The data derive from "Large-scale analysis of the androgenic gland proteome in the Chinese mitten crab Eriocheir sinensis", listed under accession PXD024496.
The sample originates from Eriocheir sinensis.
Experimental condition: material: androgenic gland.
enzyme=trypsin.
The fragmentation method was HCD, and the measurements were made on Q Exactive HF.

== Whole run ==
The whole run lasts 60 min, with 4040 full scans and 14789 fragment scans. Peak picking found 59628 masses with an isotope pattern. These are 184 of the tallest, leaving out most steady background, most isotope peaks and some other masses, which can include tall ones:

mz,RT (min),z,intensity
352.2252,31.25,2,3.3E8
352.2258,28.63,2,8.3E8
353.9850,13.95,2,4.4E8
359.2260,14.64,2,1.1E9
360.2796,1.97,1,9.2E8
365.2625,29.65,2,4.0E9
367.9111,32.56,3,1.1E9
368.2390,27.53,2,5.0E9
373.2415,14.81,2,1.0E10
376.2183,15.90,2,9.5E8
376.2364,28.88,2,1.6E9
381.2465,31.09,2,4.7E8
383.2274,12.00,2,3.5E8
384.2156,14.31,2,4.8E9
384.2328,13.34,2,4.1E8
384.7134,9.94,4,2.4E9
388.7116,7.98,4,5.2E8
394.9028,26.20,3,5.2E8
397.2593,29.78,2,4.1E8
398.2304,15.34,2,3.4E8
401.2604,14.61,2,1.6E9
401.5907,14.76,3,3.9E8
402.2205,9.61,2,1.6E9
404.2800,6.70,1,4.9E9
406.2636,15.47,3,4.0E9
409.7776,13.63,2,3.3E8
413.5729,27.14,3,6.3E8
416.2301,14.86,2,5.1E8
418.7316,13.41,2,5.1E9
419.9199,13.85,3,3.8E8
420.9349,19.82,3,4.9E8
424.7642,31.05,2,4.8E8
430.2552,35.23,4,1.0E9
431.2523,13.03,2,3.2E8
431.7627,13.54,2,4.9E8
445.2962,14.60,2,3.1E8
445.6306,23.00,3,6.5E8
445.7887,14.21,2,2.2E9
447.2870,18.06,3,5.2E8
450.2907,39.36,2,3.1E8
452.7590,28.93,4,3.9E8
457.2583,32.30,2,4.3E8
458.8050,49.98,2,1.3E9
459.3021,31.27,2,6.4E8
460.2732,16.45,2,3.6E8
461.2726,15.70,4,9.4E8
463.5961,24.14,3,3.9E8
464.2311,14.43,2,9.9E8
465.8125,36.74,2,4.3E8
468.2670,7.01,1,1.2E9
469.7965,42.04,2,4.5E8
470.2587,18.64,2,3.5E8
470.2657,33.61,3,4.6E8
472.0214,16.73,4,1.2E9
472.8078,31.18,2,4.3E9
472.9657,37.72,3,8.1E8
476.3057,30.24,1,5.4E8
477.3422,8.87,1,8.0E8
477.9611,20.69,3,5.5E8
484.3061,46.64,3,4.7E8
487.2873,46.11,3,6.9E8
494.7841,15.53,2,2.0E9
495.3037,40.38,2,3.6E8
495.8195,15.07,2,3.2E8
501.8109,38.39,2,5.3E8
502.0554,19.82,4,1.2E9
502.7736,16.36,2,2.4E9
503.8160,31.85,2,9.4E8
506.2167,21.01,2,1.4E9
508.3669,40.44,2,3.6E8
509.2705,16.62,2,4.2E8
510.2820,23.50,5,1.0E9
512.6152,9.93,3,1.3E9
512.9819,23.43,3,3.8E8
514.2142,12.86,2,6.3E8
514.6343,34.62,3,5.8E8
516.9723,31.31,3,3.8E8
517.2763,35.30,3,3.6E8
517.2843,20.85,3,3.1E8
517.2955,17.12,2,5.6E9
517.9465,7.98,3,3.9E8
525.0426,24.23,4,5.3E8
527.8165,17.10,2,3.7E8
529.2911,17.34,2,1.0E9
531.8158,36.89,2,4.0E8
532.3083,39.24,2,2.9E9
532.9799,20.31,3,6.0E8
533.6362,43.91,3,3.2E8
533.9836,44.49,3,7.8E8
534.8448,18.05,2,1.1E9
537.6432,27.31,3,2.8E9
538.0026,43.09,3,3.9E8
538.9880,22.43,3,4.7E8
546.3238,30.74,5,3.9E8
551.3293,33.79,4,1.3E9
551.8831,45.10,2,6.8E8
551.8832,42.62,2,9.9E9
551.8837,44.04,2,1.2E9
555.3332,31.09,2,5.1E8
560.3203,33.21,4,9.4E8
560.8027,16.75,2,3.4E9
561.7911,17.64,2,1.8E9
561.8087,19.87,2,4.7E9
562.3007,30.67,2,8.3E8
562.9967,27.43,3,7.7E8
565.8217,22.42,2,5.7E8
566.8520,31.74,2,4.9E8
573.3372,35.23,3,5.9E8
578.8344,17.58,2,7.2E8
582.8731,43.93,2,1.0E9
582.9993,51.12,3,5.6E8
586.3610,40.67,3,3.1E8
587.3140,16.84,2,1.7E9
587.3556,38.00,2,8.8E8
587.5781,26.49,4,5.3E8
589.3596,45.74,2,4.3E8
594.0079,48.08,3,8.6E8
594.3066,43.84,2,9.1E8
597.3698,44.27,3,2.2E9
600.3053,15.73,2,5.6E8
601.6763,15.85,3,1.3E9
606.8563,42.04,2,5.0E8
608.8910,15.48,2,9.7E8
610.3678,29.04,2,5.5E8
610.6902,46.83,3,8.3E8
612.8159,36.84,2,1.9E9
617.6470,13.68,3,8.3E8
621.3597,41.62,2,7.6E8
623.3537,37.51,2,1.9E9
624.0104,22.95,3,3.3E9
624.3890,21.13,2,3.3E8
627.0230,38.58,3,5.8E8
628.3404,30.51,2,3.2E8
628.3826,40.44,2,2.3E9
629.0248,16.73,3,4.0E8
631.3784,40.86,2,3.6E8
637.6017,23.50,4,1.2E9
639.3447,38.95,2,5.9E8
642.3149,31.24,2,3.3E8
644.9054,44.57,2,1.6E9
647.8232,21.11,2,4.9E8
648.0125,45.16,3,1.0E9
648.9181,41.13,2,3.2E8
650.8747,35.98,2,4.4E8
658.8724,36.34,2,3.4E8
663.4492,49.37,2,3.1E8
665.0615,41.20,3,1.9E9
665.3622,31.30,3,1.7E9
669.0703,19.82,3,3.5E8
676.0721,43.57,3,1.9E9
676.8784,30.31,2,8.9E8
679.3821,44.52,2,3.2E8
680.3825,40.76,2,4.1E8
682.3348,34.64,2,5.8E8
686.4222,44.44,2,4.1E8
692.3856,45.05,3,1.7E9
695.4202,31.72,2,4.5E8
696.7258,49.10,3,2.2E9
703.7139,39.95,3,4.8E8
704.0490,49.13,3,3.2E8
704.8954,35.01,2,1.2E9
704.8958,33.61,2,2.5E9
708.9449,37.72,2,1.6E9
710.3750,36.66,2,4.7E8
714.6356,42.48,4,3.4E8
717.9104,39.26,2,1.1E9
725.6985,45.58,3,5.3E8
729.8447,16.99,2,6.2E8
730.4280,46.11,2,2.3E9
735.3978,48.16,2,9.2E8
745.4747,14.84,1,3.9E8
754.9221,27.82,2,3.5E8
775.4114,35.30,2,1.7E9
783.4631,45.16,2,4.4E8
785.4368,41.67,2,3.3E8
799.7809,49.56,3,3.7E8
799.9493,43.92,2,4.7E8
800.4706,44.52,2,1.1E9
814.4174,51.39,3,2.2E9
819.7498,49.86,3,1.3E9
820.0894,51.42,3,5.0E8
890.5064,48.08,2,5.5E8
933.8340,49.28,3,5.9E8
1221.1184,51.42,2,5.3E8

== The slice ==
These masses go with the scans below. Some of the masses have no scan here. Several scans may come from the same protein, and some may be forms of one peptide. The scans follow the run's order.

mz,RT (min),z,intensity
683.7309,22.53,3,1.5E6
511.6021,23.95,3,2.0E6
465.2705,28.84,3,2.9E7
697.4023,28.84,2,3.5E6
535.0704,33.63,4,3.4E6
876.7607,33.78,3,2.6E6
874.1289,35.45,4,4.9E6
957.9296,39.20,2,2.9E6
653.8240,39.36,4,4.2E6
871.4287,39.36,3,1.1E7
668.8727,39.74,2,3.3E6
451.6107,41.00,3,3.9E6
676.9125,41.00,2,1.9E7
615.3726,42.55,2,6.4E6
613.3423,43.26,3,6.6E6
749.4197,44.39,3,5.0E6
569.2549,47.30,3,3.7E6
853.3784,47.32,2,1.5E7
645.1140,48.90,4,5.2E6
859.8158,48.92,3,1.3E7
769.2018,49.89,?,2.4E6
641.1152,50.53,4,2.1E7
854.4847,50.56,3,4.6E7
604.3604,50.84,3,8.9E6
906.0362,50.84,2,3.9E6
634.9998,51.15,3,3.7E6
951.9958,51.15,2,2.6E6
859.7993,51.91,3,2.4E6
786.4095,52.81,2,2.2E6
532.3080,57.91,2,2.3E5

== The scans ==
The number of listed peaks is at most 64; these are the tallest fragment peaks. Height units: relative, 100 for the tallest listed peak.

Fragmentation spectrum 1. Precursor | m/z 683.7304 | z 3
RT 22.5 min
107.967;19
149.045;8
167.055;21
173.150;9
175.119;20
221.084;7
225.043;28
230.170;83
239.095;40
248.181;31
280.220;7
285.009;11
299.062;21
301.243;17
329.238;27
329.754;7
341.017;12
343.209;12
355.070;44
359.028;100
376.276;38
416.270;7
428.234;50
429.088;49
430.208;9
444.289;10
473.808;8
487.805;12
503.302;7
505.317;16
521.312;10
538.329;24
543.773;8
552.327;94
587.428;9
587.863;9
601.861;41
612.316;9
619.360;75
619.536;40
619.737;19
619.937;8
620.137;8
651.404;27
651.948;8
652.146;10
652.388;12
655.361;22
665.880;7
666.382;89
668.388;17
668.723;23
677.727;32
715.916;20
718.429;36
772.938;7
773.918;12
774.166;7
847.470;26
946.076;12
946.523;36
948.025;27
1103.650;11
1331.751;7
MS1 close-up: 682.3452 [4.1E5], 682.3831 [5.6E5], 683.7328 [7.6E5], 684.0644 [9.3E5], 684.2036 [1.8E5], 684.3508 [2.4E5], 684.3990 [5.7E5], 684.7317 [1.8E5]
Assignments: {"intact tag": 230.170, "y1": 376.276, "b5(2+)": 444.289, "b6(2+)": 487.805, "y2": 505.317, "b7(2+)": 552.327, "b1": 587.428, "b8(2+)": 601.861, "y3": 619.360, "b9(2+)": 666.382, "p-H2O(3+)": 677.727, "b10(2+)": 715.916, "y4": 718.429, "b11(2+)": 772.938, "y5": 847.470, "b7": 1103.650, "b9": 1331.751}
Leading candidate: [TMT6plex]-K[TMT6plex]VGGSSEVEVNEK[TMT6plex]
Posterior probability: 99%
Source protein: Heat shock protein 60 (HSP60, A0A0H4ADE0, Eriocheir sinensis)

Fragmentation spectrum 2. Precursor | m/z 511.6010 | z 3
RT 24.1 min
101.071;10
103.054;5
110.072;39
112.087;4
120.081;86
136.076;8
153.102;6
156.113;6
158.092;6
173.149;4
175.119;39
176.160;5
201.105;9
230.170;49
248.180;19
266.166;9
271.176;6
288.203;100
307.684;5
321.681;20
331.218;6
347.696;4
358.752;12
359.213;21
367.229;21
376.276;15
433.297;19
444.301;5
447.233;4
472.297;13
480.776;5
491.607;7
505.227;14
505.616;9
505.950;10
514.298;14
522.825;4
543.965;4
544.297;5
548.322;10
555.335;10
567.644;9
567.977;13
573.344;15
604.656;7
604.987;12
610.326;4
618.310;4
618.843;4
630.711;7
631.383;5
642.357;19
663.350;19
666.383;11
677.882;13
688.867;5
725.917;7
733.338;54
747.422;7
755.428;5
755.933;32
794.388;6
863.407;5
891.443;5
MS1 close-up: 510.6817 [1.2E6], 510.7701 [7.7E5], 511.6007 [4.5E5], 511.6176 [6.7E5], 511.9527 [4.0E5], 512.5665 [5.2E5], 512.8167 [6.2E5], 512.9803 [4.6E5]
Assignments: {"immonium Q": 101.071, "immonium H": 110.072, "immonium F": 120.081, "intact tag": 230.170, "b3(2+)": 321.681, "b1": 367.229, "y1": 376.276, "y2": 433.297, "b2": 514.298, "y3": 548.322, "b3": 642.357, "y4": 663.350, "y5": 794.388, "y6": 891.443}
Leading candidate: [TMT6plex]-HFQPMDN[Deamidated]GK[TMT6plex]
Posterior probability: 99%
Source protein: PIgR (pigr, A0A7S8FJZ1, Eriocheir sinensis)

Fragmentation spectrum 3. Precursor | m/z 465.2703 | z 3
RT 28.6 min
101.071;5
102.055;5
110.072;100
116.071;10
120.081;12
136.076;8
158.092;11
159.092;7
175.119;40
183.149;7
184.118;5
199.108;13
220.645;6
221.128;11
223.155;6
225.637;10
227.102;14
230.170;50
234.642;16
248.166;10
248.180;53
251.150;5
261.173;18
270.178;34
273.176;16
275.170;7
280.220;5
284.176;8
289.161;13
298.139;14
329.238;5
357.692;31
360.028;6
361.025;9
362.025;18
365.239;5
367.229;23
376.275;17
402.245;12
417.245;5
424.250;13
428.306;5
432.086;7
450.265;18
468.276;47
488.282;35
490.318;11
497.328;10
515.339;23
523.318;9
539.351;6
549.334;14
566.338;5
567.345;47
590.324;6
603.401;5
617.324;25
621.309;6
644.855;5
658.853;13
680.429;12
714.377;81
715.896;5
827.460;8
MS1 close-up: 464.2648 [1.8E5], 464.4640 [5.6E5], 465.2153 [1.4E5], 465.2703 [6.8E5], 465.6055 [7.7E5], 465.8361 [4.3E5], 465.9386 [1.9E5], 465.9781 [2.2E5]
Assignments: {"immonium E": 102.055, "immonium H": 110.072, "y1-NH3": 158.092, "y1": 175.119, "b1(2+)": 184.118, "int(PE-CO)": 199.108, "b2-H2O(2+)": 225.637, "int(PE)": 227.102, "intact tag": 230.170, "b2(2+)": 234.642, "b3-H2O(2+)": 275.170, "b3(2+)": 284.176, "int(PEA)": 298.139, "y6(2+)": 357.692, "b1": 367.229, "y3": 417.245, "b2-H2O": 450.265, "b2": 468.276, "y4": 488.282, "a3": 539.351, "b3-H2O": 549.334, "b3": 567.345, "y5": 617.324, "b4": 680.429, "y6": 714.377, "y7": 827.460}
Leading candidate: [TMT6plex]-HTVLPEALER
Posterior probability: 99%
Source protein: Glycogen phosphorylase, muscle form (PYGM, P00489, Oryctolagus cuniculus), a common contaminant

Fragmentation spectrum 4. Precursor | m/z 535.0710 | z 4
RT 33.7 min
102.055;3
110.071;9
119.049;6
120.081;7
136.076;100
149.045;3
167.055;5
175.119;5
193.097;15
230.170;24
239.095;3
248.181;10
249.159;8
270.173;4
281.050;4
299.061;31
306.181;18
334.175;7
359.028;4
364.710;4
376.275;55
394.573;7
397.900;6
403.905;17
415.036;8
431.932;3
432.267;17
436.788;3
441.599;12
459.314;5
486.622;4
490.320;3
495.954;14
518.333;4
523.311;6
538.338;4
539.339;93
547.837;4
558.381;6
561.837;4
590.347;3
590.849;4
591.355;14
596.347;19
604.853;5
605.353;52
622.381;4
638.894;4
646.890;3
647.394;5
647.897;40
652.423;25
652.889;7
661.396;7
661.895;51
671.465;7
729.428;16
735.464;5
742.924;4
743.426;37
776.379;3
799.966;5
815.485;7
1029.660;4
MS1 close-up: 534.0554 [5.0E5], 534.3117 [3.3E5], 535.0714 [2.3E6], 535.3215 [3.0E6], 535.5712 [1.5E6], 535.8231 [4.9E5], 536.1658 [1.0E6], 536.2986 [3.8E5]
Assignments: {"immonium E": 102.055, "immonium Y": 136.076, "intact tag": 230.170, "y2(2+)": 270.173, "y1": 376.275, "b6(3+)": 403.905, "b3(2+)": 436.788, "b7(3+)": 441.599, "b8(3+)": 495.954, "y2": 539.339, "b5(2+)": 561.837, "b6-H2O(2+)": 596.347, "b6(2+)": 605.353, "y3": 652.423, "b7-H2O(2+)": 652.889, "b7(2+)": 661.895, "b8(2+)": 743.426, "b9(2+)": 799.966, "y4": 815.485}
Leading candidate: [TMT6plex]-RK[TMT6plex]ESYSIYIYK[TMT6plex]
Posterior probability: 99%
Source protein: Histone H2B (A0A0N7G737, Eriocheir sinensis)

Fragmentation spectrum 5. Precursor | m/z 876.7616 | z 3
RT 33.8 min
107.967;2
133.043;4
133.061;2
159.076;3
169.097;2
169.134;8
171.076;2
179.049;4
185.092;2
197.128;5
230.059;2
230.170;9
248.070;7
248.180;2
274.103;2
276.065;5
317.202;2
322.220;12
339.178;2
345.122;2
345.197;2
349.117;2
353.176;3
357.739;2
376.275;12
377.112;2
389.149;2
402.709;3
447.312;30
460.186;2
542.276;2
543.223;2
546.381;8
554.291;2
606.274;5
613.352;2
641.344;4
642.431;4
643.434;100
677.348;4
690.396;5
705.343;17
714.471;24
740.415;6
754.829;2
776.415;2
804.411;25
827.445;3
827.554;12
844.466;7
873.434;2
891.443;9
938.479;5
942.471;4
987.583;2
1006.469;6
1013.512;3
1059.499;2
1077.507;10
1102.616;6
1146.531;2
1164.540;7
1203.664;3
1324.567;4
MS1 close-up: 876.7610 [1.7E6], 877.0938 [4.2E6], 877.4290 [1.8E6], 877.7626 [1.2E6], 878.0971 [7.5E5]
Assignments: {"immonium C(cam)": 133.043, "int(AS)": 159.076, "int(AP)": 169.097, "int(PV-CO)": 169.134, "int(PV)": 197.128, "int(SC[Carbamidomethyl]-H2O)": 230.059, "intact tag": 230.170, "int(SC[Carbamidomethyl])": 248.070, "int(SN[Deamidated]A)": 274.103, "int(N[Deamidated]C[Carbamidomethyl])": 276.065, "a1": 317.202, "y4(2+)": 322.220, "b1": 345.197, "int(SC[Carbamidomethyl]T)": 349.117, "y5(2+)": 357.739, "y1": 376.275, "int(TN[Deamidated]C[Carbamidomethyl])": 377.112, "int(N[Deamidated]C[Carbamidomethyl]L)": 389.149, "y2": 447.312, "int(N[Deamidated]C[Carbamidomethyl]LA)": 460.186, "b3-CH4SO": 542.276, "y3": 546.381, "b3": 606.274, "b4-CH4SO": 641.344, "y4": 643.434, "a4": 677.348, "b4": 705.343, "y5": 714.471, "b5-CH4SO": 740.415, "a5": 776.415, "b5": 804.411, "b6-CH4SO": 827.445, "y6": 827.554, "b6-H2O": 873.434, "b6": 891.443, "b7-CH4SO": 942.471, "y7": 987.583, "b7": 1006.469, "b8-CH4SO": 1013.512, "b8-H2O": 1059.499, "b8": 1077.507, "y8": 1102.616, "b9-H2O": 1146.531, "b9": 1164.540, "y9": 1203.664, "b10": 1324.567}
Leading candidate: [TMT6plex]-DM[Oxidation]NVVSN[Deamidated]ASC[Carbamidomethyl]TTN[Deamidated]C[Carbamidomethyl]LAPVAK[TMT6plex]
Posterior probability: 99%
Source protein: Glyceraldehyde-3-phosphate dehydrogenase (D7RF64, Eriocheir sinensis)

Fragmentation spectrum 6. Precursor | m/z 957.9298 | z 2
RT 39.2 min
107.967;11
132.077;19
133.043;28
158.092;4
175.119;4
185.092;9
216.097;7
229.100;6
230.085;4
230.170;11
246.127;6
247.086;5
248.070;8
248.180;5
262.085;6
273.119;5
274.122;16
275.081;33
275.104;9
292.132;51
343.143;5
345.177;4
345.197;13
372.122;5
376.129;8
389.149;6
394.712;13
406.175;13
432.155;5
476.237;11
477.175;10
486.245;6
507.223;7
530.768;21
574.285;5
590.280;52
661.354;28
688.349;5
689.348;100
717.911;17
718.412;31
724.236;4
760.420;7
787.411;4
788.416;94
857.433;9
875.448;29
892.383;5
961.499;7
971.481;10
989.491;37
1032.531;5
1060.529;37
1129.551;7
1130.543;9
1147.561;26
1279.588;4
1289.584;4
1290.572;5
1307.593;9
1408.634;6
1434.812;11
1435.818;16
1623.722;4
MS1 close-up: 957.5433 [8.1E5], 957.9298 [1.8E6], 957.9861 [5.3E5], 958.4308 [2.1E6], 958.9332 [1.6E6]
Assignments: {"immonium C(cam)": 133.043, "int(TN)": 216.097, "intact tag": 230.170, "int(NC[Carbamidomethyl]-CO)": 247.086, "int(SC[Carbamidomethyl])": 248.070, "int(C[Carbamidomethyl]T)": 262.085, "int(SNA)": 273.119, "y2-H2O": 274.122, "int(NC[Carbamidomethyl])": 275.081, "y2": 292.132, "b1": 345.197, "int(TNC[Carbamidomethyl])": 376.129, "y3-NH3": 389.149, "y3": 406.175, "b2": 476.237, "int(C[Carbamidomethyl]TTN)": 477.175, "y4": 507.223, "b3": 590.280, "a4": 661.354, "b4": 689.348, "a5": 760.420, "b5": 788.416, "b6-H2O": 857.433, "b6": 875.448, "a7": 961.499, "b7-H2O": 971.481, "b7": 989.491, "a8": 1032.531, "b8": 1060.529, "b9-H2O": 1129.551, "b9-NH3": 1130.543, "b9": 1147.561, "a10": 1279.588, "b10-H2O": 1289.584, "b10-NH3": 1290.572, "b10": 1307.593, "b11": 1408.634, "b13": 1623.722}
Leading candidate: [TMT6plex]-DMNVVSNASC[Carbamidomethyl]TTNC[Carbamidomethyl]L
Posterior probability: 99%
Source protein: Glyceraldehyde-3-phosphate dehydrogenase (D7RF64, Eriocheir sinensis)

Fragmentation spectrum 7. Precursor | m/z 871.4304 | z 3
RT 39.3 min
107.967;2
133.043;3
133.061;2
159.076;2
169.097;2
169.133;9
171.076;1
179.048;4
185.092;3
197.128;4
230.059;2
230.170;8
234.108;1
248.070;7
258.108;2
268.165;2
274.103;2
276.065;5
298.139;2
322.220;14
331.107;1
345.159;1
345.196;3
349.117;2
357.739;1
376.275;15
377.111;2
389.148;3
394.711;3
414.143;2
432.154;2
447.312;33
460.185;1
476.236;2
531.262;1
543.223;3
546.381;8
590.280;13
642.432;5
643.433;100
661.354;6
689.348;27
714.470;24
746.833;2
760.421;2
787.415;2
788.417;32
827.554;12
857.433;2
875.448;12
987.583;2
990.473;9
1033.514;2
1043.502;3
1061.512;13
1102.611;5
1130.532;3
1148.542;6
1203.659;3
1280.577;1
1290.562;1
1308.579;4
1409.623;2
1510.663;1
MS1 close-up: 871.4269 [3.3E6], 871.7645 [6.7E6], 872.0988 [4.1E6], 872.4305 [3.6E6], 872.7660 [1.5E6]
Relative to scan 5, the neutral mass is about 15.99 Da lighter. Recurring here: that scan's y4, y4(2+), y5, y5(2+), y6, y7, y8 and y9. Shifted by that mass: that scan's b3 to 590.280, b4 to 689.348, b5 to 788.417, b6 to 875.448, b7 to 990.473.
Assignments: {"immonium C(cam)": 133.043, "int(AS)": 159.076, "int(AP)": 169.097, "int(PV-CO)": 169.133, "int(PV)": 197.128, "int(SC[Carbamidomethyl]-H2O)": 230.059, "intact tag": 230.170, "int(SC[Carbamidomethyl])": 248.070, "int(APV)": 268.165, "int(SN[Deamidated]A)": 274.103, "int(N[Deamidated]C[Carbamidomethyl])": 276.065, "y4(2+)": 322.220, "int(SC[Carbamidomethyl]T-H2O)": 331.107, "int(MNV)": 345.159, "b1": 345.196, "int(SC[Carbamidomethyl]T)": 349.117, "y5(2+)": 357.739, "y1": 376.275, "int(TN[Deamidated]C[Carbamidomethyl])": 377.111, "int(N[Deamidated]C[Carbamidomethyl]L)": 389.148, "y2": 447.312, "int(N[Deamidated]C[Carbamidomethyl]LA)": 460.185, "b2": 476.236, "y3": 546.381, "b3": 590.280, "y4": 643.433, "a4": 661.354, "b4": 689.348, "y5": 714.470, "a5": 760.421, "b5": 788.417, "y6": 827.554, "b6-H2O": 857.433, "b6": 875.448, "y7": 987.583, "b7": 990.473, "a8": 1033.514, "b8-H2O": 1043.502, "b8": 1061.512, "y8": 1102.611, "b9-H2O": 1130.532, "b9": 1148.542, "y9": 1203.659, "a10": 1280.577, "b10-H2O": 1290.562, "b10": 1308.579, "b11": 1409.623, "b12": 1510.663}
Leading candidate: [TMT6plex]-DMNVVSN[Deamidated]ASC[Carbamidomethyl]TTN[Deamidated]C[Carbamidomethyl]LAPVAK[TMT6plex]
Posterior probability: 99%
Source protein: Glyceraldehyde-3-phosphate dehydrogenase (D7RF64, Eriocheir sinensis)

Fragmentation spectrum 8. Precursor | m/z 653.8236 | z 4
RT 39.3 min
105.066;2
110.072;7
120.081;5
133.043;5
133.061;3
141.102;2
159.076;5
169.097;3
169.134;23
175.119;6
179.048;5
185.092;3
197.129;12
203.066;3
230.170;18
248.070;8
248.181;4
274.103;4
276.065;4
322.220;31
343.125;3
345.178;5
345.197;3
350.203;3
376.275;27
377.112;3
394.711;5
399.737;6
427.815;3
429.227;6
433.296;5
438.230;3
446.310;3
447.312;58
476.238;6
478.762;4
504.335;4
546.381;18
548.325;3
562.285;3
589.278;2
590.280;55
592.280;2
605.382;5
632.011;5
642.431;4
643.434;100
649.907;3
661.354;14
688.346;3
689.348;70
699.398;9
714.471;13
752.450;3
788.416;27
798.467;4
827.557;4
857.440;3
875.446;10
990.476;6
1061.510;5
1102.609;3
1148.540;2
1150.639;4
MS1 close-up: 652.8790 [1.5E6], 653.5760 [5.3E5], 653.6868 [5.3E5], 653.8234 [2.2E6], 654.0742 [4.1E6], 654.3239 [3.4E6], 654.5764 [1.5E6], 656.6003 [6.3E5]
The same neutral mass as scan 7, in a different charge state and at about the same time. The peaks in common include scan 7's y1, y2, y3, y4, y4(2+), y5, y6 and y8.
Assignments: {"immonium C(cam)": 133.043, "int(AP-CO)": 141.102, "int(AS)": 159.076, "int(AP)": 169.097, "int(PV-CO)": 169.134, "int(PV)": 197.129, "int(SN[Deamidated])": 203.066, "intact tag": 230.170, "int(SC[Carbamidomethyl])": 248.070, "int(SN[Deamidated]A)": 274.103, "int(N[Deamidated]C[Carbamidomethyl])": 276.065, "y4(2+)": 322.220, "b1": 345.197, "y1": 376.275, "int(TN[Deamidated]C[Carbamidomethyl])": 377.112, "y2": 447.312, "b2": 476.238, "y3": 546.381, "a3": 562.285, "b3": 590.280, "y4": 643.434, "a4": 661.354, "b4": 689.348, "y5": 714.471, "b5": 788.416, "y6": 827.557, "b6-H2O": 857.440, "b6": 875.446, "b7": 990.476, "b8": 1061.510, "y8": 1102.609, "b9": 1148.540}
Leading candidate: [TMT6plex]-DMNVVSN[Deamidated]ASC[Carbamidomethyl]TTN[Deamidated]C[Carbamidomethyl]LAPVAK[TMT6plex]
Posterior probability: 98%
Source protein: Glyceraldehyde-3-phosphate dehydrogenase (D7RF64, Eriocheir sinensis)

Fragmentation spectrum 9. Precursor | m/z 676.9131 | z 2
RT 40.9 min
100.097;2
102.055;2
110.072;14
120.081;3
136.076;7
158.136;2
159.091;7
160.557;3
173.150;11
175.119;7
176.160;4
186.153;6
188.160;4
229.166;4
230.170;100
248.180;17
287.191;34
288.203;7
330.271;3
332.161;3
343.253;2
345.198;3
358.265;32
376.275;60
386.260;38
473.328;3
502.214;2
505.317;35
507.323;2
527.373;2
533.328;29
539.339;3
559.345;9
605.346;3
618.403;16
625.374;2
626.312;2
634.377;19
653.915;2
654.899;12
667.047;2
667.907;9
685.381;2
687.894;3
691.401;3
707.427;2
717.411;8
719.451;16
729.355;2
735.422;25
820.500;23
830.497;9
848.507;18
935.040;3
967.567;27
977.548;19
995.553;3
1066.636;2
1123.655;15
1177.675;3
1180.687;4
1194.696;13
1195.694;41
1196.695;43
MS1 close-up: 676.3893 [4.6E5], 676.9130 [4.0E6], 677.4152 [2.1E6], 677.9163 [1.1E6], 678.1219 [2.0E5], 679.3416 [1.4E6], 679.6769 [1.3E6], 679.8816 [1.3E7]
Assignments: {"immonium E": 102.055, "immonium F": 120.081, "intact tag": 230.170, "b1": 287.191, "a2": 358.265, "y1": 376.275, "b2": 386.260, "y2": 505.317, "b3": 533.328, "y3": 618.403, "b4": 634.377, "p-H2O(2+)": 667.907, "a5": 707.427, "b5-H2O": 717.411, "y4": 719.451, "b5": 735.422, "y5": 820.500, "b6-H2O": 830.497, "b6": 848.507, "y6": 967.567, "b7": 977.548, "y7": 1066.636}
Leading candidate: [TMT6plex]-GVFTTIEK[TMT6plex]
Posterior probability: 99%
Source protein: Glyceraldehyde-3-phosphate dehydrogenase (D7RF64, Eriocheir sinensis)

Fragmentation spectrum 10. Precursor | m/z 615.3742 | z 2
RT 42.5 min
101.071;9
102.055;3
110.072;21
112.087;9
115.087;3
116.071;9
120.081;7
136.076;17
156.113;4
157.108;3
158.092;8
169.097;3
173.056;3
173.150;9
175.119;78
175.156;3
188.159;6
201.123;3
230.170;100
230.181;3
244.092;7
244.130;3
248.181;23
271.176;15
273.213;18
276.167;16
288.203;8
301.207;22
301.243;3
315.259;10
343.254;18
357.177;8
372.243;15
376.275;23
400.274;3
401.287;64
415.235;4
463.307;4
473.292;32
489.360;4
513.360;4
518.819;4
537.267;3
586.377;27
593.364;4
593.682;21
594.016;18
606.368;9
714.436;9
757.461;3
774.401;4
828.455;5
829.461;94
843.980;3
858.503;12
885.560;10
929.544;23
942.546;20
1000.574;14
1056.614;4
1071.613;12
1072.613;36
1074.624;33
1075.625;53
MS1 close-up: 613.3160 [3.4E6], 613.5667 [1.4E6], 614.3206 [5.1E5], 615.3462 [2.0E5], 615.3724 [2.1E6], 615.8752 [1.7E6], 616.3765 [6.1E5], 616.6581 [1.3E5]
Assignments: {"immonium Q": 101.071, "immonium R-NH3": 112.087, "y1-H2O": 157.108, "y1-NH3": 158.092, "y1": 175.119, "intact tag": 230.170, "int(QD)": 244.092, "y2-NH3": 271.176, "a1": 273.213, "y2": 288.203, "b1": 301.207, "int(LQD)": 357.177, "b2": 372.243, "y3": 401.287, "b3": 473.292, "b4": 586.377, "p-H2O(2+)": 606.368, "b5": 714.436, "y6": 757.461, "b6": 829.461, "y7": 858.503, "y8": 929.544, "b7": 942.546}
Leading candidate: [TMT6plex]-AATLQDIIR
Posterior probability: 99%
Source protein: Glycogen phosphorylase, muscle form (PYGM, P00489, Oryctolagus cuniculus), a common contaminant

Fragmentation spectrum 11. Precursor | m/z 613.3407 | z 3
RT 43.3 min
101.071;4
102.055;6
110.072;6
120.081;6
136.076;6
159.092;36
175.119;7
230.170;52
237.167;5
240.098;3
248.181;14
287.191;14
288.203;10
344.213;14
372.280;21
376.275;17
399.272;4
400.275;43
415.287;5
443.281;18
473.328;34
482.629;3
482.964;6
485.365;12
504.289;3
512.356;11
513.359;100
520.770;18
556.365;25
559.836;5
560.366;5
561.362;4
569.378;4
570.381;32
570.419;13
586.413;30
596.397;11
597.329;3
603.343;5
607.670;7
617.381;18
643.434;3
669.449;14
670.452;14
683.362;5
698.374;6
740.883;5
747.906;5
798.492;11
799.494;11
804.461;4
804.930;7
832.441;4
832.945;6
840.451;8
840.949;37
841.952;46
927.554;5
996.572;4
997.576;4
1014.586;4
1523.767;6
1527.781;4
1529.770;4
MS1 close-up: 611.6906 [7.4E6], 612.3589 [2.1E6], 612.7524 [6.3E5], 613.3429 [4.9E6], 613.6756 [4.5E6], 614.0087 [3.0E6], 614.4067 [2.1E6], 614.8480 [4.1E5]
Assignments: -
Leading candidate: unidentified

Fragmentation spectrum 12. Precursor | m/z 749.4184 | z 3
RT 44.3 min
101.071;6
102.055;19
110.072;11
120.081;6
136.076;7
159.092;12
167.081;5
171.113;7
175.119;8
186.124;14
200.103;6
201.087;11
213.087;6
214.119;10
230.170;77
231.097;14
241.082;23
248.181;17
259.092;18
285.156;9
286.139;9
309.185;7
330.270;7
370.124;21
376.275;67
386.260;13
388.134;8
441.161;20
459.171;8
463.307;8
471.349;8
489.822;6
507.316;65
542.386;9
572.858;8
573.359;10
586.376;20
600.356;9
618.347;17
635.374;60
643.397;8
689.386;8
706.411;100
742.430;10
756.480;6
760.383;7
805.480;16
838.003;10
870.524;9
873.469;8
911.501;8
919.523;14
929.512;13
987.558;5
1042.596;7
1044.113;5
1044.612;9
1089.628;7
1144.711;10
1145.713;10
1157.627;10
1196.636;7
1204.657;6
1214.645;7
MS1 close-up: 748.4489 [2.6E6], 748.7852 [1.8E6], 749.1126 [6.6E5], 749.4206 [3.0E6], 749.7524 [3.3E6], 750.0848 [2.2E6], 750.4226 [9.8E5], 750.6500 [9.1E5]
Assignments: {"immonium Q": 101.071, "a1": 102.055, "int(GL)": 171.113, "int(NV-CO)": 186.124, "int(AQ)": 200.103, "int(EA)": 201.087, "int(NV)": 214.119, "intact tag": 230.170, "a2": 231.097, "b2-H2O": 241.082, "b2": 259.092, "int(GLN)": 285.156, "int(LDG)": 286.139, "b3-H2O": 370.124, "y1": 376.275, "b3": 388.134, "b4-H2O": 441.161, "b4": 459.171, "int(IK[TMT6plex])": 471.349, "y2": 507.316, "int(AIK[TMT6plex])": 542.386, "int(K[TMT6plex]LD)": 586.376, "y3-NH3": 618.347, "y3": 635.374, "int(K[TMT6plex]LDG)": 643.397, "y4-NH3": 689.386, "y4": 706.411, "y5": 805.480, "y11(2+)": 838.003, "b6-H2O": 911.501, "y6": 919.523, "b6": 929.512, "b7": 1042.596, "y8": 1089.628, "b8": 1157.627, "b9-H2O": 1196.636, "y9": 1204.657, "b9": 1214.645}
Leading candidate: EEEAIK[TMT6plex]LDGLNVAQMK[TMT6plex]
Posterior probability: 99%
Source protein: Heat shock protein 83 (HSP90, A0AAF0YZZ3, Eriocheir sinensis)

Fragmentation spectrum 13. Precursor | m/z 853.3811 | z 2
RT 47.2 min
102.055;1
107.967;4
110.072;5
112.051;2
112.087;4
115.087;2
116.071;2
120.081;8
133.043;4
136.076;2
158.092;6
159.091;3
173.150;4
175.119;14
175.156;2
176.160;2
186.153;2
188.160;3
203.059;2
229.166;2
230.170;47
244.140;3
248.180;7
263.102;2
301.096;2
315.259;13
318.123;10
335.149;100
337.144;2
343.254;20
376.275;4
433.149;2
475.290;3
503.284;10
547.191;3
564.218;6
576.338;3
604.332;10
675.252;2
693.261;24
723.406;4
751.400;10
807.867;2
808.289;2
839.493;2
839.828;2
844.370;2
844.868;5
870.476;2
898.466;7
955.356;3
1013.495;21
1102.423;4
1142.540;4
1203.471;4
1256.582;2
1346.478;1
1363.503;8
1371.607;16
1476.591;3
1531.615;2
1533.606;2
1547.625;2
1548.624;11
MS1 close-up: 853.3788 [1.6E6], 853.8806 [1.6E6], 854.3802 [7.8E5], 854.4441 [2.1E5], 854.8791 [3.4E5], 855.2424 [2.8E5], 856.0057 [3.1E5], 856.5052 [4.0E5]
Assignments: {"immonium E": 102.055, "immonium R-NH3": 112.087, "immonium F": 120.081, "immonium C(cam)": 133.043, "y1-NH3": 158.092, "y1": 175.119, "intact tag": 230.170, "int(FD)": 263.102, "a1": 315.259, "y2-NH3": 318.123, "y2": 335.149, "b1": 343.254, "y3-NH3": 433.149, "a2": 475.290, "b2": 503.284, "y4-NH3": 547.191, "y4": 564.218, "a3": 576.338, "b3": 604.332, "y5-H2O": 675.252, "y5": 693.261, "a4": 723.406, "b4": 751.400, "y6": 808.289, "p-H2O(2+)": 844.370, "p-NH3(2+)": 844.868, "a5": 870.476, "b5": 898.466, "y7": 955.356, "b6": 1013.495, "y8": 1102.423, "b7": 1142.540, "y9": 1203.471, "b8": 1256.582, "y10-NH3": 1346.478, "y10": 1363.503, "b9": 1371.607}
Leading candidate: [TMT6plex]-LC[Carbamidomethyl]TFFDENDC[Carbamidomethyl]R
Posterior probability: 99%
Source protein: Integrin beta (A0A0G3BIA0, Eriocheir sinensis)

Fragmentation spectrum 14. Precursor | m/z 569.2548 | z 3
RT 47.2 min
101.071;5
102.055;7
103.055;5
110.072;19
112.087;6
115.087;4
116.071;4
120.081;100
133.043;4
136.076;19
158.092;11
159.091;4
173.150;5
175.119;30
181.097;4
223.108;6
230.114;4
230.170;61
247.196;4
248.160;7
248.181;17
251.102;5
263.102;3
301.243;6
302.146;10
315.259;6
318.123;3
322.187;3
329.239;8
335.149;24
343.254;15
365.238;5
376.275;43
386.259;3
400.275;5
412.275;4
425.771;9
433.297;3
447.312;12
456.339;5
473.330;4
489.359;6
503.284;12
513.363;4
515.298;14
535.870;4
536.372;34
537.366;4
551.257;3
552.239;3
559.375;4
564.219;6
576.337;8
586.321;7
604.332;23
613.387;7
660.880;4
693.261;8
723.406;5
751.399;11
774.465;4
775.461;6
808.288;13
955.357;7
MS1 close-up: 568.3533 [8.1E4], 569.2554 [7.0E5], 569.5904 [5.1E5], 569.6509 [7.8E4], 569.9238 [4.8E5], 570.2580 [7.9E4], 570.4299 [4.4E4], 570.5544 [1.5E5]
Same neutral mass as scan 13, in a different charge state and at about the same time. The peaks in common include that scan's b3, b4, y1, y2, y4, y5, y6 and y7.
Assignments: {"immonium E": 102.055, "immonium R-NH3": 112.087, "immonium F": 120.081, "immonium C(cam)": 133.043, "y1-NH3": 158.092, "y1": 175.119, "intact tag": 230.170, "int(FD)": 263.102, "a1": 315.259, "y2-NH3": 318.123, "y2": 335.149, "b1": 343.254, "b2": 503.284, "y4": 564.219, "a3": 576.337, "b3-H2O": 586.321, "b3": 604.332, "y5": 693.261, "a4": 723.406, "b4": 751.399, "y6": 808.288, "y7": 955.357}
Leading candidate: [TMT6plex]-LC[Carbamidomethyl]TFFDENDC[Carbamidomethyl]R
Posterior probability: 99%
Source protein: Integrin beta (A0A0G3BIA0, Eriocheir sinensis)

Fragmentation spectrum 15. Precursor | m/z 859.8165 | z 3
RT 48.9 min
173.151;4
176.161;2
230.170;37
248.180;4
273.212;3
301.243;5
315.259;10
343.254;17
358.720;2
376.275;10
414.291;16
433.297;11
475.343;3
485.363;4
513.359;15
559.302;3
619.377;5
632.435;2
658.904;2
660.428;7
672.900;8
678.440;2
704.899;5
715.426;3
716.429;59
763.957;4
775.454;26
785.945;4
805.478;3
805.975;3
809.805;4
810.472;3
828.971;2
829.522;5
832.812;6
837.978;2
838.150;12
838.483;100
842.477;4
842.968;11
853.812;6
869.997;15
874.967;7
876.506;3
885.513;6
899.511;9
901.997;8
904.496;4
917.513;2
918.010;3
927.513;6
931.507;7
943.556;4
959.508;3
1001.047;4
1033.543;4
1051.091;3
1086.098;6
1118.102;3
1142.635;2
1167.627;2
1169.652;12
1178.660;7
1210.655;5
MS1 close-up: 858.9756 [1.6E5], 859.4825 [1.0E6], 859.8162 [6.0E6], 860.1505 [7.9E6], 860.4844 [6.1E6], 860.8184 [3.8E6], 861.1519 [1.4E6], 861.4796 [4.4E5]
Assignments: {"intact tag": 230.170, "a1": 315.259, "b1": 343.254, "y4(2+)": 358.720, "y1": 376.275, "b2": 414.291, "y2": 433.297, "a3": 485.363, "b3": 513.359, "y3": 619.377, "a4": 632.435, "b4": 660.428, "b8(2+)": 704.899, "y4": 716.429, "y9(2+)": 763.957, "b5": 775.454, "p-CH4SO(3+)": 838.483, "p-H2O(3+)": 853.812, "y11-CH4SO(2+)": 869.997, "b11(2+)": 874.967, "a6": 876.506, "y11(2+)": 901.997, "b6": 904.496, "y12-CH4SO(2+)": 927.513, "b12(2+)": 931.507, "y6": 943.556, "y12(2+)": 959.508, "y15-CH4SO(2+)": 1086.098, "y15(2+)": 1118.102, "y8": 1169.652}
Leading candidate: [TMT6plex]-IAVFN[Deamidated]EM[Oxidation]K[TMT6plex]PENIPWGK[TMT6plex]
Posterior probability: 99%
Source protein: Glyceraldehyde-3-phosphate dehydrogenase (D7RF64, Eriocheir sinensis)

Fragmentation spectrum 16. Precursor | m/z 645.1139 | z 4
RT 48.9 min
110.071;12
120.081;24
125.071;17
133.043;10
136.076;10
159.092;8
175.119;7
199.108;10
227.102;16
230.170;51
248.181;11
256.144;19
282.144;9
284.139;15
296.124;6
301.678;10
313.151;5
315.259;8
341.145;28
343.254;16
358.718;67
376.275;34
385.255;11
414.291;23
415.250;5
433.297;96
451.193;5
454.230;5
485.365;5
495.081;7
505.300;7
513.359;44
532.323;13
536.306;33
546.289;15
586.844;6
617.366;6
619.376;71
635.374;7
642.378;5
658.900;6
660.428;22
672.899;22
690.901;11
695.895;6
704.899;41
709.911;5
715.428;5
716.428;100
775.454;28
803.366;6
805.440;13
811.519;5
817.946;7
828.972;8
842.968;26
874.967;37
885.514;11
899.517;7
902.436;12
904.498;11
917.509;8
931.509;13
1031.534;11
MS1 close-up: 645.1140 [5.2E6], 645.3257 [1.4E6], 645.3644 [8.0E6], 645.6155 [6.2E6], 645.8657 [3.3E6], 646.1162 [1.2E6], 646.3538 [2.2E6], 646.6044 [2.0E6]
The same neutral mass as scan 15, at another charge and at about the same time. The peaks in common include that scan's b8(2+), b11(2+), b12(2+), y1, y2, y3, y4 and y4(2+).
Assignments: {"immonium F": 120.081, "immonium W": 159.092, "int(PE-CO)": 199.108, "int(PE)": 227.102, "intact tag": 230.170, "int(PW-CO)": 256.144, "int(PW)": 284.139, "y3-NH3(2+)": 301.678, "a1": 315.259, "int(PEN)": 341.145, "b1": 343.254, "y4(2+)": 358.718, "y1": 376.275, "b2": 414.291, "y2": 433.297, "int(PENI)": 454.230, "a3": 485.365, "int(M[Oxidation]K[TMT6plex])": 505.300, "b3": 513.359, "y3": 619.376, "b4": 660.428, "b8-H2O(2+)": 695.895, "b8(2+)": 704.899, "y4": 716.428, "b5": 775.454, "b10(2+)": 817.946, "b11(2+)": 874.967, "b6": 904.498, "b12(2+)": 931.509}
Leading candidate: [TMT6plex]-IAVFN[Deamidated]EM[Oxidation]K[TMT6plex]PENIPWGK[TMT6plex]
Posterior probability: 99%
Source protein: Glyceraldehyde-3-phosphate dehydrogenase (D7RF64, Eriocheir sinensis)

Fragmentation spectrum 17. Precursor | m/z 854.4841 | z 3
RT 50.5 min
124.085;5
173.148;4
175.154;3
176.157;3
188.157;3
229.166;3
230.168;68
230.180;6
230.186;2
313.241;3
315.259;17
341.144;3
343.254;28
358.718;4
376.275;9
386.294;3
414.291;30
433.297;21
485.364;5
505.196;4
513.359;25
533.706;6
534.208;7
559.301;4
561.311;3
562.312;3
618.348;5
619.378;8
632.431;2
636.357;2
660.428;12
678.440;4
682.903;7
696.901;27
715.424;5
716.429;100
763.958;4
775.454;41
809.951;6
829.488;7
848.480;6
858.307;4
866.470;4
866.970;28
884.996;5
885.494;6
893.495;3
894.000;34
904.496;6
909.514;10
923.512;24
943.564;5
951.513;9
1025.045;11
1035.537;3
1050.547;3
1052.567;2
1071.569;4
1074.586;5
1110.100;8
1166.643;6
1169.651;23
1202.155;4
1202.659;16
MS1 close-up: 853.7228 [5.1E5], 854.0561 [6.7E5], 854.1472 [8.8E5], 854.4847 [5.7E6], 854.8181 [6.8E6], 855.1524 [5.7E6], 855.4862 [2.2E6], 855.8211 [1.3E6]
Against scan 16, the neutral mass is about 16.00 Da lighter. The peaks in common include that scan's b4, b5, b6, y1, y2, y3, y4 and y4(2+). Moved by the same mass, divided by the ion's charge: scan 16's b8(2+) to 696.901, b10(2+) to 809.951, b11(2+) to 866.970, b12(2+) to 923.512.
Assignments: {"a1": 315.259, "int(PEN)": 341.144, "b1": 343.254, "y4(2+)": 358.718, "y1": 376.275, "a2": 386.294, "b2": 414.291, "y2": 433.297, "a3": 485.364, "b3": 513.359, "int(EMK[TMT6plex])": 618.348, "y3": 619.378, "a4": 632.431, "b4": 660.428, "b8(2+)": 696.901, "y4": 716.429, "y9(2+)": 763.958, "b5": 775.454, "b10(2+)": 809.951, "p-H2O(3+)": 848.480, "b11(2+)": 866.970, "y11-H2O(2+)": 884.996, "y11-NH3(2+)": 885.494, "y11(2+)": 894.000, "b6": 904.496, "b12(2+)": 923.512, "y6": 943.564, "y12(2+)": 951.513, "y13(2+)": 1025.045, "b7": 1035.537, "y14(2+)": 1074.586, "y15(2+)": 1110.100, "y8": 1169.651}
Leading candidate: [TMT6plex]-IAVFN[Deamidated]EMK[TMT6plex]PENIPWGK[TMT6plex]
Posterior probability: 99%
Source protein: Glyceraldehyde-3-phosphate dehydrogenase (D7RF64, Eriocheir sinensis)

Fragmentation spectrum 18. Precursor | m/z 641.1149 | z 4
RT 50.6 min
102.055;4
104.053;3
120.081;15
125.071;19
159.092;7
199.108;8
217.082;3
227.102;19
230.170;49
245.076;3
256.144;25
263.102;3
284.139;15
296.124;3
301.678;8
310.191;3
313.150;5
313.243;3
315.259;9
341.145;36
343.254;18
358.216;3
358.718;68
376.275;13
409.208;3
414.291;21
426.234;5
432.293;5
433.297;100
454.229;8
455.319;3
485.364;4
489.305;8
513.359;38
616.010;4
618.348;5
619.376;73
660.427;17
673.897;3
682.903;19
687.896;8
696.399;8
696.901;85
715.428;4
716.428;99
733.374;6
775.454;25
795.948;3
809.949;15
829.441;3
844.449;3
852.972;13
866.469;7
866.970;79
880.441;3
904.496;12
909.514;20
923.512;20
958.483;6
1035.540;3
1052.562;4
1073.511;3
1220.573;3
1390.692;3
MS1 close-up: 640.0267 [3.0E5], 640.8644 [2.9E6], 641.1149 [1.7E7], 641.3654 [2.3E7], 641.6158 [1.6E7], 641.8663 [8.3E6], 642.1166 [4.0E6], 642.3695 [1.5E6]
The same neutral mass as scan 17, in a different charge state and at about the same time. The peaks in common include scan 17's b10(2+), b11(2+), b12(2+), y1, y2, y3, y4 and y4(2+).
Assignments: {"immonium E": 102.055, "immonium M": 104.053, "immonium F": 120.081, "immonium W": 159.092, "int(PE-CO)": 199.108, "int(N[Deamidated]E-CO)": 217.082, "int(PE)": 227.102, "intact tag": 230.170, "int(N[Deamidated]E)": 245.076, "int(PW-CO)": 256.144, "int(FN[Deamidated])": 263.102, "int(PW)": 284.139, "y3-NH3(2+)": 301.678, "y3(2+)": 310.191, "a1": 315.259, "int(PEN)": 341.145, "b1": 343.254, "y4(2+)": 358.718, "y1": 376.275, "b2": 414.291, "y2": 433.297, "int(PENI)": 454.229, "int(K[TMT6plex]P)": 455.319, "a3": 485.364, "int(MK[TMT6plex])": 489.305, "b3": 513.359, "int(EMK[TMT6plex])": 618.348, "y3": 619.376, "b4": 660.427, "b8-H2O(2+)": 687.896, "b8(2+)": 696.901, "y4": 716.428, "int(N[Deamidated]EMK[TMT6plex])": 733.374, "b5": 775.454, "b10(2+)": 809.949, "b11(2+)": 866.970, "b6": 904.496, "b12(2+)": 923.512, "b7": 1035.540}
Leading candidate: [TMT6plex]-IAVFN[Deamidated]EMK[TMT6plex]PENIPWGK[TMT6plex]
Posterior probability: 99%
Source protein: Glyceraldehyde-3-phosphate dehydrogenase (D7RF64, Eriocheir sinensis)

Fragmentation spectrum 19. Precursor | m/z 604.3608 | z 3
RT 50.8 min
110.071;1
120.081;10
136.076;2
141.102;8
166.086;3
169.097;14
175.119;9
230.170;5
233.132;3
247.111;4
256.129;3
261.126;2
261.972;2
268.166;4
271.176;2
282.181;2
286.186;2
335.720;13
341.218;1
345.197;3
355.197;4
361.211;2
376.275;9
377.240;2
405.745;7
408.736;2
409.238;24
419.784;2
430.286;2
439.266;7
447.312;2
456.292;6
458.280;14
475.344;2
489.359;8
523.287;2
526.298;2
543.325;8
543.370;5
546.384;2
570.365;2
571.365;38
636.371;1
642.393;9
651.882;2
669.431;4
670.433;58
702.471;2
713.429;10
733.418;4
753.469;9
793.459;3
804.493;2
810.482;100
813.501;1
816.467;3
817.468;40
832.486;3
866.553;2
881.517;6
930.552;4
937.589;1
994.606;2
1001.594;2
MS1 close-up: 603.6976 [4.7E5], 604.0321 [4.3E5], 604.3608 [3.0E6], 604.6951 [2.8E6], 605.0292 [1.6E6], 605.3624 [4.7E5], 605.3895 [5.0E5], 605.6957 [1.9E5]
Assignments: {"int(AP-CO)": 141.102, "int(AP)": 169.097, "y1": 175.119, "intact tag": 230.170, "int(M[Oxidation]I-CO)": 233.132, "int(VM[Oxidation])": 247.111, "int(SPA)": 256.129, "int(M[Oxidation]I)": 261.126, "int(PAV)": 268.166, "y2-NH3": 271.176, "int(IAP)": 282.181, "b1": 345.197, "int(PAVS)": 355.197, "y8(2+)": 405.745, "a2": 430.286, "y4-NH3": 439.266, "y4": 456.292, "b2": 458.280, "int(PAVSPA)": 523.287, "y5-NH3": 526.298, "y5": 543.325, "a3": 543.370, "b3": 571.365, "y6": 642.393, "b4": 670.433, "y7": 713.429, "b5-CH4SO": 753.469, "y8-NH3": 793.459, "y8": 810.482, "b5": 817.468, "b6-CH4SO": 866.553, "y9": 881.517, "b6": 930.552, "b7-CH4SO": 937.589, "y10": 994.606, "b7": 1001.594}
Leading candidate: [TMT6plex]-DLIVM[Oxidation]IAPAVSPAIR
Posterior probability: 99%
Source protein: glycogenin glucosyltransferase (A0A6S4HHQ9, Eriocheir sinensis)

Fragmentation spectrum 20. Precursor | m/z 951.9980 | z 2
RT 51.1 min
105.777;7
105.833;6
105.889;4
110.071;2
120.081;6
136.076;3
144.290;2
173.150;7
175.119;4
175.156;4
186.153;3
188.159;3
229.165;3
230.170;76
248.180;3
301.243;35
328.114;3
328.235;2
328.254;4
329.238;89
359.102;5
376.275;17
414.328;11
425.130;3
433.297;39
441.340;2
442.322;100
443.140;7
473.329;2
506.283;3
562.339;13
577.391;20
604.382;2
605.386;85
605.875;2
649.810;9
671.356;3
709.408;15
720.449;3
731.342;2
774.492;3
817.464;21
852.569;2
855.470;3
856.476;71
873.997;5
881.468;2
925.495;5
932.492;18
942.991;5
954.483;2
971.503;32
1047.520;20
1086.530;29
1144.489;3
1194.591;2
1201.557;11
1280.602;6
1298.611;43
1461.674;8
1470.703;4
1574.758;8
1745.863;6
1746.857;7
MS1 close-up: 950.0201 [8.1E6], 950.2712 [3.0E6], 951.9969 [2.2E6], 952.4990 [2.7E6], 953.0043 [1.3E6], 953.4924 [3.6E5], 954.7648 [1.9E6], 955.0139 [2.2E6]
Assignments: {"immonium F": 120.081, "immonium Y": 136.076, "intact tag": 230.170, "a1": 301.243, "int(PN[Deamidated]D)": 328.114, "b1": 329.238, "y1": 376.275, "a2": 414.328, "y2": 433.297, "b2": 442.322, "int(PN[Deamidated]DN[Deamidated])": 443.140, "y3": 562.339, "a3": 577.391, "b3": 605.386, "y9(2+)": 649.810, "y4": 709.408, "y10(2+)": 731.342, "b5": 817.464, "y5": 856.476, "b6": 932.492, "p-H2O(2+)": 942.991, "y6-NH3": 954.483, "y6": 971.503, "b7": 1047.520, "y7": 1086.530, "b8": 1194.591, "y8": 1201.557, "y9-H2O": 1280.602, "y9": 1298.611, "y10": 1461.674, "b10": 1470.703, "y11": 1574.758}
Leading candidate: [TMT6plex]-VLYPN[Deamidated]DN[Deamidated]FFEGK[TMT6plex]
Posterior probability: 99%
Source protein: Glycogen phosphorylase, muscle form (PYGM, P00489, Oryctolagus cuniculus), a common contaminant

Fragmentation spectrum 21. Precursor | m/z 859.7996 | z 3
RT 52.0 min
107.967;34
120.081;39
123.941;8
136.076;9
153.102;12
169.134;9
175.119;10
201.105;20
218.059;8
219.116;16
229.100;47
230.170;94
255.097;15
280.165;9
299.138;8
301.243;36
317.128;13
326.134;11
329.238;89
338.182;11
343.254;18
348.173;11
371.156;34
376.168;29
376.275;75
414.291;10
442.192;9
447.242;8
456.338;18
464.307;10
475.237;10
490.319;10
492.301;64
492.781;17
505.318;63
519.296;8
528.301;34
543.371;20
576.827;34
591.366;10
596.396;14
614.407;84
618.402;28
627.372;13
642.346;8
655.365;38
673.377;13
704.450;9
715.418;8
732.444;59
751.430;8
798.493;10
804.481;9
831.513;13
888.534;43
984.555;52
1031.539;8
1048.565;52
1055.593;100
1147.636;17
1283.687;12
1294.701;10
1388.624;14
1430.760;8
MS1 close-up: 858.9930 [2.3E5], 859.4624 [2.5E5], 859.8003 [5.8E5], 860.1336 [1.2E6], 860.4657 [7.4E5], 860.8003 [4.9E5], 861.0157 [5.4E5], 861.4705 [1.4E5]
Assignments: {"immonium F": 120.081, "int(PM-CO)": 201.105, "int(C[Carbamidomethyl]G)": 218.059, "int(PM)": 229.100, "intact tag": 230.170, "int(VC[Carbamidomethyl]G)": 317.128, "b1": 343.254, "int(PSAD)": 371.156, "int(PMF)": 376.168, "y1": 376.275, "int(PSADA)": 442.192, "b2": 456.338, "int(PMFV)": 475.237, "y2": 505.318, "b3": 543.371, "b4-H2O": 596.396, "b4": 614.407, "y3": 618.402, "y4-NH3": 715.418, "y4": 732.444, "b6": 798.493, "y5": 831.513, "y6": 888.534, "b8": 984.555, "y7-NH3": 1031.539, "y7": 1048.565, "b9": 1055.593, "y8": 1147.636, "b11": 1283.687, "y9": 1294.701, "b12": 1430.760}
Leading candidate: [TMT6plex]-IISAPSADAPMFVC[Carbamidomethyl]GVNLEK[TMT6plex]
Posterior probability: 99%
Source protein: Glyceraldehyde-3-phosphate dehydrogenase (D7RF64, Eriocheir sinensis)

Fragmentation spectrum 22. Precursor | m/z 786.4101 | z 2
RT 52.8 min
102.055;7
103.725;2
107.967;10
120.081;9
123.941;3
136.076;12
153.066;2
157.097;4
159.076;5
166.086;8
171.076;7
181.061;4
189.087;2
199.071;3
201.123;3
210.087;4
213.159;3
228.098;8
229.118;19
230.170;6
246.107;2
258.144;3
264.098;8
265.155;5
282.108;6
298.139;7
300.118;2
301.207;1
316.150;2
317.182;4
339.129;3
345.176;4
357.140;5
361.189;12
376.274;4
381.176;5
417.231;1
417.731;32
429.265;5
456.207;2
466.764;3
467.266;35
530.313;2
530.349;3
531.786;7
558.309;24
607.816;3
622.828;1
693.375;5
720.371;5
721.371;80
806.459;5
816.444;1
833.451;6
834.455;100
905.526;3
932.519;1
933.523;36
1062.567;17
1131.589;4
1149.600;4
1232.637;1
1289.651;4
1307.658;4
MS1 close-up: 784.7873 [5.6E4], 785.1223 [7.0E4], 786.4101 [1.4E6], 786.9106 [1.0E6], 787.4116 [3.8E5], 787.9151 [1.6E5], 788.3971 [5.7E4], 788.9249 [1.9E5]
Assignments: {"immonium E": 102.055, "immonium F": 120.081, "immonium Y": 136.076, "int(GV)": 157.097, "int(TG)": 159.076, "y1": 166.086, "int(ST-H2O)": 171.076, "int(ST)": 189.087, "int(VE-CO)": 201.123, "int(IV)": 213.159, "int(STG-H2O)": 228.098, "int(VE)": 229.118, "intact tag": 230.170, "int(STG)": 246.107, "int(TGV)": 258.144, "y2": 265.155, "int(VES-H2O)": 298.139, "b1": 301.207, "int(VES)": 316.150, "int(STGV)": 345.176, "b3": 429.265, "a4": 530.313, "b4": 558.309, "a5": 693.375, "b5": 721.371, "a6": 806.459, "b6-H2O": 816.444, "b6": 834.455, "a7": 905.526, "b7": 933.523, "b8": 1062.567, "b9-H2O": 1131.589, "b9": 1149.600, "b10-H2O": 1232.637, "b11-H2O": 1289.651, "b11": 1307.658}
Leading candidate: [TMT6plex]-AGAEYIVESTGVF
Posterior probability: 99%
Source protein: Glyceraldehyde-3-phosphate dehydrogenase (D7RF64, Eriocheir sinensis)

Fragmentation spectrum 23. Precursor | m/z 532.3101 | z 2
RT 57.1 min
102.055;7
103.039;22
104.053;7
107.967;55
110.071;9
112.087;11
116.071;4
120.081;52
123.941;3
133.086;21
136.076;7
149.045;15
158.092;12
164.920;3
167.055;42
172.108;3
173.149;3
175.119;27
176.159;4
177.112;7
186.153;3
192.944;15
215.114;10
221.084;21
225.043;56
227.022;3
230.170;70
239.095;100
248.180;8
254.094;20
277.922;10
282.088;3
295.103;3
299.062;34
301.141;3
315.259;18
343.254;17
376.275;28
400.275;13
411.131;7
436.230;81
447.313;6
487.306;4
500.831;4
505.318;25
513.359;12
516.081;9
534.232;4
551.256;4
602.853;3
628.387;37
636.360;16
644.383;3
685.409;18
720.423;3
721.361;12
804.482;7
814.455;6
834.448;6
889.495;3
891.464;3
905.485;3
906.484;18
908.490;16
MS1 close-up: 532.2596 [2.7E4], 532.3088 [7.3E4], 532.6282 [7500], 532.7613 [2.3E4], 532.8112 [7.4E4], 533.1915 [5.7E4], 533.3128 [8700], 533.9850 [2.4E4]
Assignments: {"immonium R-NH3": 112.087, "immonium F": 120.081, "y1-NH3": 158.092, "y1": 175.119, "y2-NH3": 215.114, "intact tag": 230.170, "a1": 315.259, "b1": 343.254, "b2": 400.275, "y4": 436.230, "b3": 513.359, "y5-NH3": 534.232, "y5": 551.256, "b4": 628.387, "b5": 685.409, "y7": 721.361, "b7": 889.495}
Leading candidate: [TMT6plex]-IGIN[Deamidated]GFGR
Posterior probability: 99%
Source protein: Glyceraldehyde-3-phosphate dehydrogenase (D7RF64, Eriocheir sinensis)

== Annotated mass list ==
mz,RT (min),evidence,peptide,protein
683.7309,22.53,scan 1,[TMT6plex]-K[TMT6plex]VGGSSEVEVNEK[TMT6plex],HSP60
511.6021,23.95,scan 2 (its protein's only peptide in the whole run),[TMT6plex]-HFQPMDN[Deamidated]GK[TMT6plex],pigr (rests on one peptide)
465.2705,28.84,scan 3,[TMT6plex]-HTVLPEALER,"PYGM of Oryctolagus cuniculus, a contaminant"
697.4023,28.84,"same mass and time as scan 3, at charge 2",[TMT6plex]-HTVLPEALER,"PYGM of Oryctolagus cuniculus, a contaminant"
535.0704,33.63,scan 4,[TMT6plex]-RK[TMT6plex]ESYSIYIYK[TMT6plex],Histone H2B (A0A0N7G737)
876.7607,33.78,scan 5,[TMT6plex]-DM[Oxidation]NVVSN[Deamidated]ASC[Carbamidomethyl]TTN[Deamidated]C[Carbamidomethyl]LAPVAK[TMT6plex],Glyceraldehyde-3-phosphate dehydrogenase (D7RF64)
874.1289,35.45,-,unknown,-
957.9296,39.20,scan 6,[TMT6plex]-DMNVVSNASC[Carbamidomethyl]TTNC[Carbamidomethyl]L,Glyceraldehyde-3-phosphate dehydrogenase (D7RF64)
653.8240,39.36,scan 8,[TMT6plex]-DMNVVSN[Deamidated]ASC[Carbamidomethyl]TTN[Deamidated]C[Carbamidomethyl]LAPVAK[TMT6plex],Glyceraldehyde-3-phosphate dehydrogenase (D7RF64)
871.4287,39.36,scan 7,[TMT6plex]-DMNVVSN[Deamidated]ASC[Carbamidomethyl]TTN[Deamidated]C[Carbamidomethyl]LAPVAK[TMT6plex],Glyceraldehyde-3-phosphate dehydrogenase (D7RF64)
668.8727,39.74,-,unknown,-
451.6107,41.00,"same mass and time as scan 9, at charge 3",[TMT6plex]-GVFTTIEK[TMT6plex],Glyceraldehyde-3-phosphate dehydrogenase (D7RF64)
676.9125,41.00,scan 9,[TMT6plex]-GVFTTIEK[TMT6plex],Glyceraldehyde-3-phosphate dehydrogenase (D7RF64)
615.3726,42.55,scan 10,[TMT6plex]-AATLQDIIR,"PYGM of Oryctolagus cuniculus, a contaminant"
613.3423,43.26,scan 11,unknown,-
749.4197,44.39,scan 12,EEEAIK[TMT6plex]LDGLNVAQMK[TMT6plex],HSP90
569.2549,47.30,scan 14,[TMT6plex]-LC[Carbamidomethyl]TFFDENDC[Carbamidomethyl]R,Integrin beta (A0A0G3BIA0)
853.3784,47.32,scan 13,[TMT6plex]-LC[Carbamidomethyl]TFFDENDC[Carbamidomethyl]R,Integrin beta (A0A0G3BIA0)
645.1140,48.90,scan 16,[TMT6plex]-IAVFN[Deamidated]EM[Oxidation]K[TMT6plex]PENIPWGK[TMT6plex],Glyceraldehyde-3-phosphate dehydrogenase (D7RF64)
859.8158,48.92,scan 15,[TMT6plex]-IAVFN[Deamidated]EM[Oxidation]K[TMT6plex]PENIPWGK[TMT6plex],Glyceraldehyde-3-phosphate dehydrogenase (D7RF64)
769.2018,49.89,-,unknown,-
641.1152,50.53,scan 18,[TMT6plex]-IAVFN[Deamidated]EMK[TMT6plex]PENIPWGK[TMT6plex],Glyceraldehyde-3-phosphate dehydrogenase (D7RF64)
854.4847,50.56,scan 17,[TMT6plex]-IAVFN[Deamidated]EMK[TMT6plex]PENIPWGK[TMT6plex],Glyceraldehyde-3-phosphate dehydrogenase (D7RF64)
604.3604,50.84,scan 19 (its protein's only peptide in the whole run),[TMT6plex]-DLIVM[Oxidation]IAPAVSPAIR,glycogenin glucosyltransferase (A0A6S4HHQ9) (rests on one peptide)
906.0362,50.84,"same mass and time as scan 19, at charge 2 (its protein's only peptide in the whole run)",[TMT6plex]-DLIVM[Oxidation]IAPAVSPAIR,glycogenin glucosyltransferase (A0A6S4HHQ9) (rests on one peptide)
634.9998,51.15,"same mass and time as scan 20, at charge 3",[TMT6plex]-VLYPN[Deamidated]DN[Deamidated]FFEGK[TMT6plex],"PYGM of Oryctolagus cuniculus, a contaminant"
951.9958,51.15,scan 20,[TMT6plex]-VLYPN[Deamidated]DN[Deamidated]FFEGK[TMT6plex],"PYGM of Oryctolagus cuniculus, a contaminant"
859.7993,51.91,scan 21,[TMT6plex]-IISAPSADAPMFVC[Carbamidomethyl]GVNLEK[TMT6plex],Glyceraldehyde-3-phosphate dehydrogenase (D7RF64)
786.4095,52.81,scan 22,[TMT6plex]-AGAEYIVESTGVF,Glyceraldehyde-3-phosphate dehydrogenase (D7RF64)
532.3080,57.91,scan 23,[TMT6plex]-IGIN[Deamidated]GFGR,Glyceraldehyde-3-phosphate dehydrogenase (D7RF64)

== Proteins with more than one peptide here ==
- Scans 3, 10 and 20: 3 peptides of Glycogen phosphorylase, muscle form (PYGM, P00489, Oryctolagus cuniculus), a common contaminant. These scans cover residues 279-290, 302-310 and 378-387 of its 843 residues.
- Scans 5, 6, 7, 8, 9, 15, 16, 17, 18, 21, 22 and 23: 7 peptides of Glyceraldehyde-3-phosphate dehydrogenase (D7RF64, Eriocheir sinensis). These scans cover residues 4-11, 71-104, 117-136 and 140-159 of its 333 residues.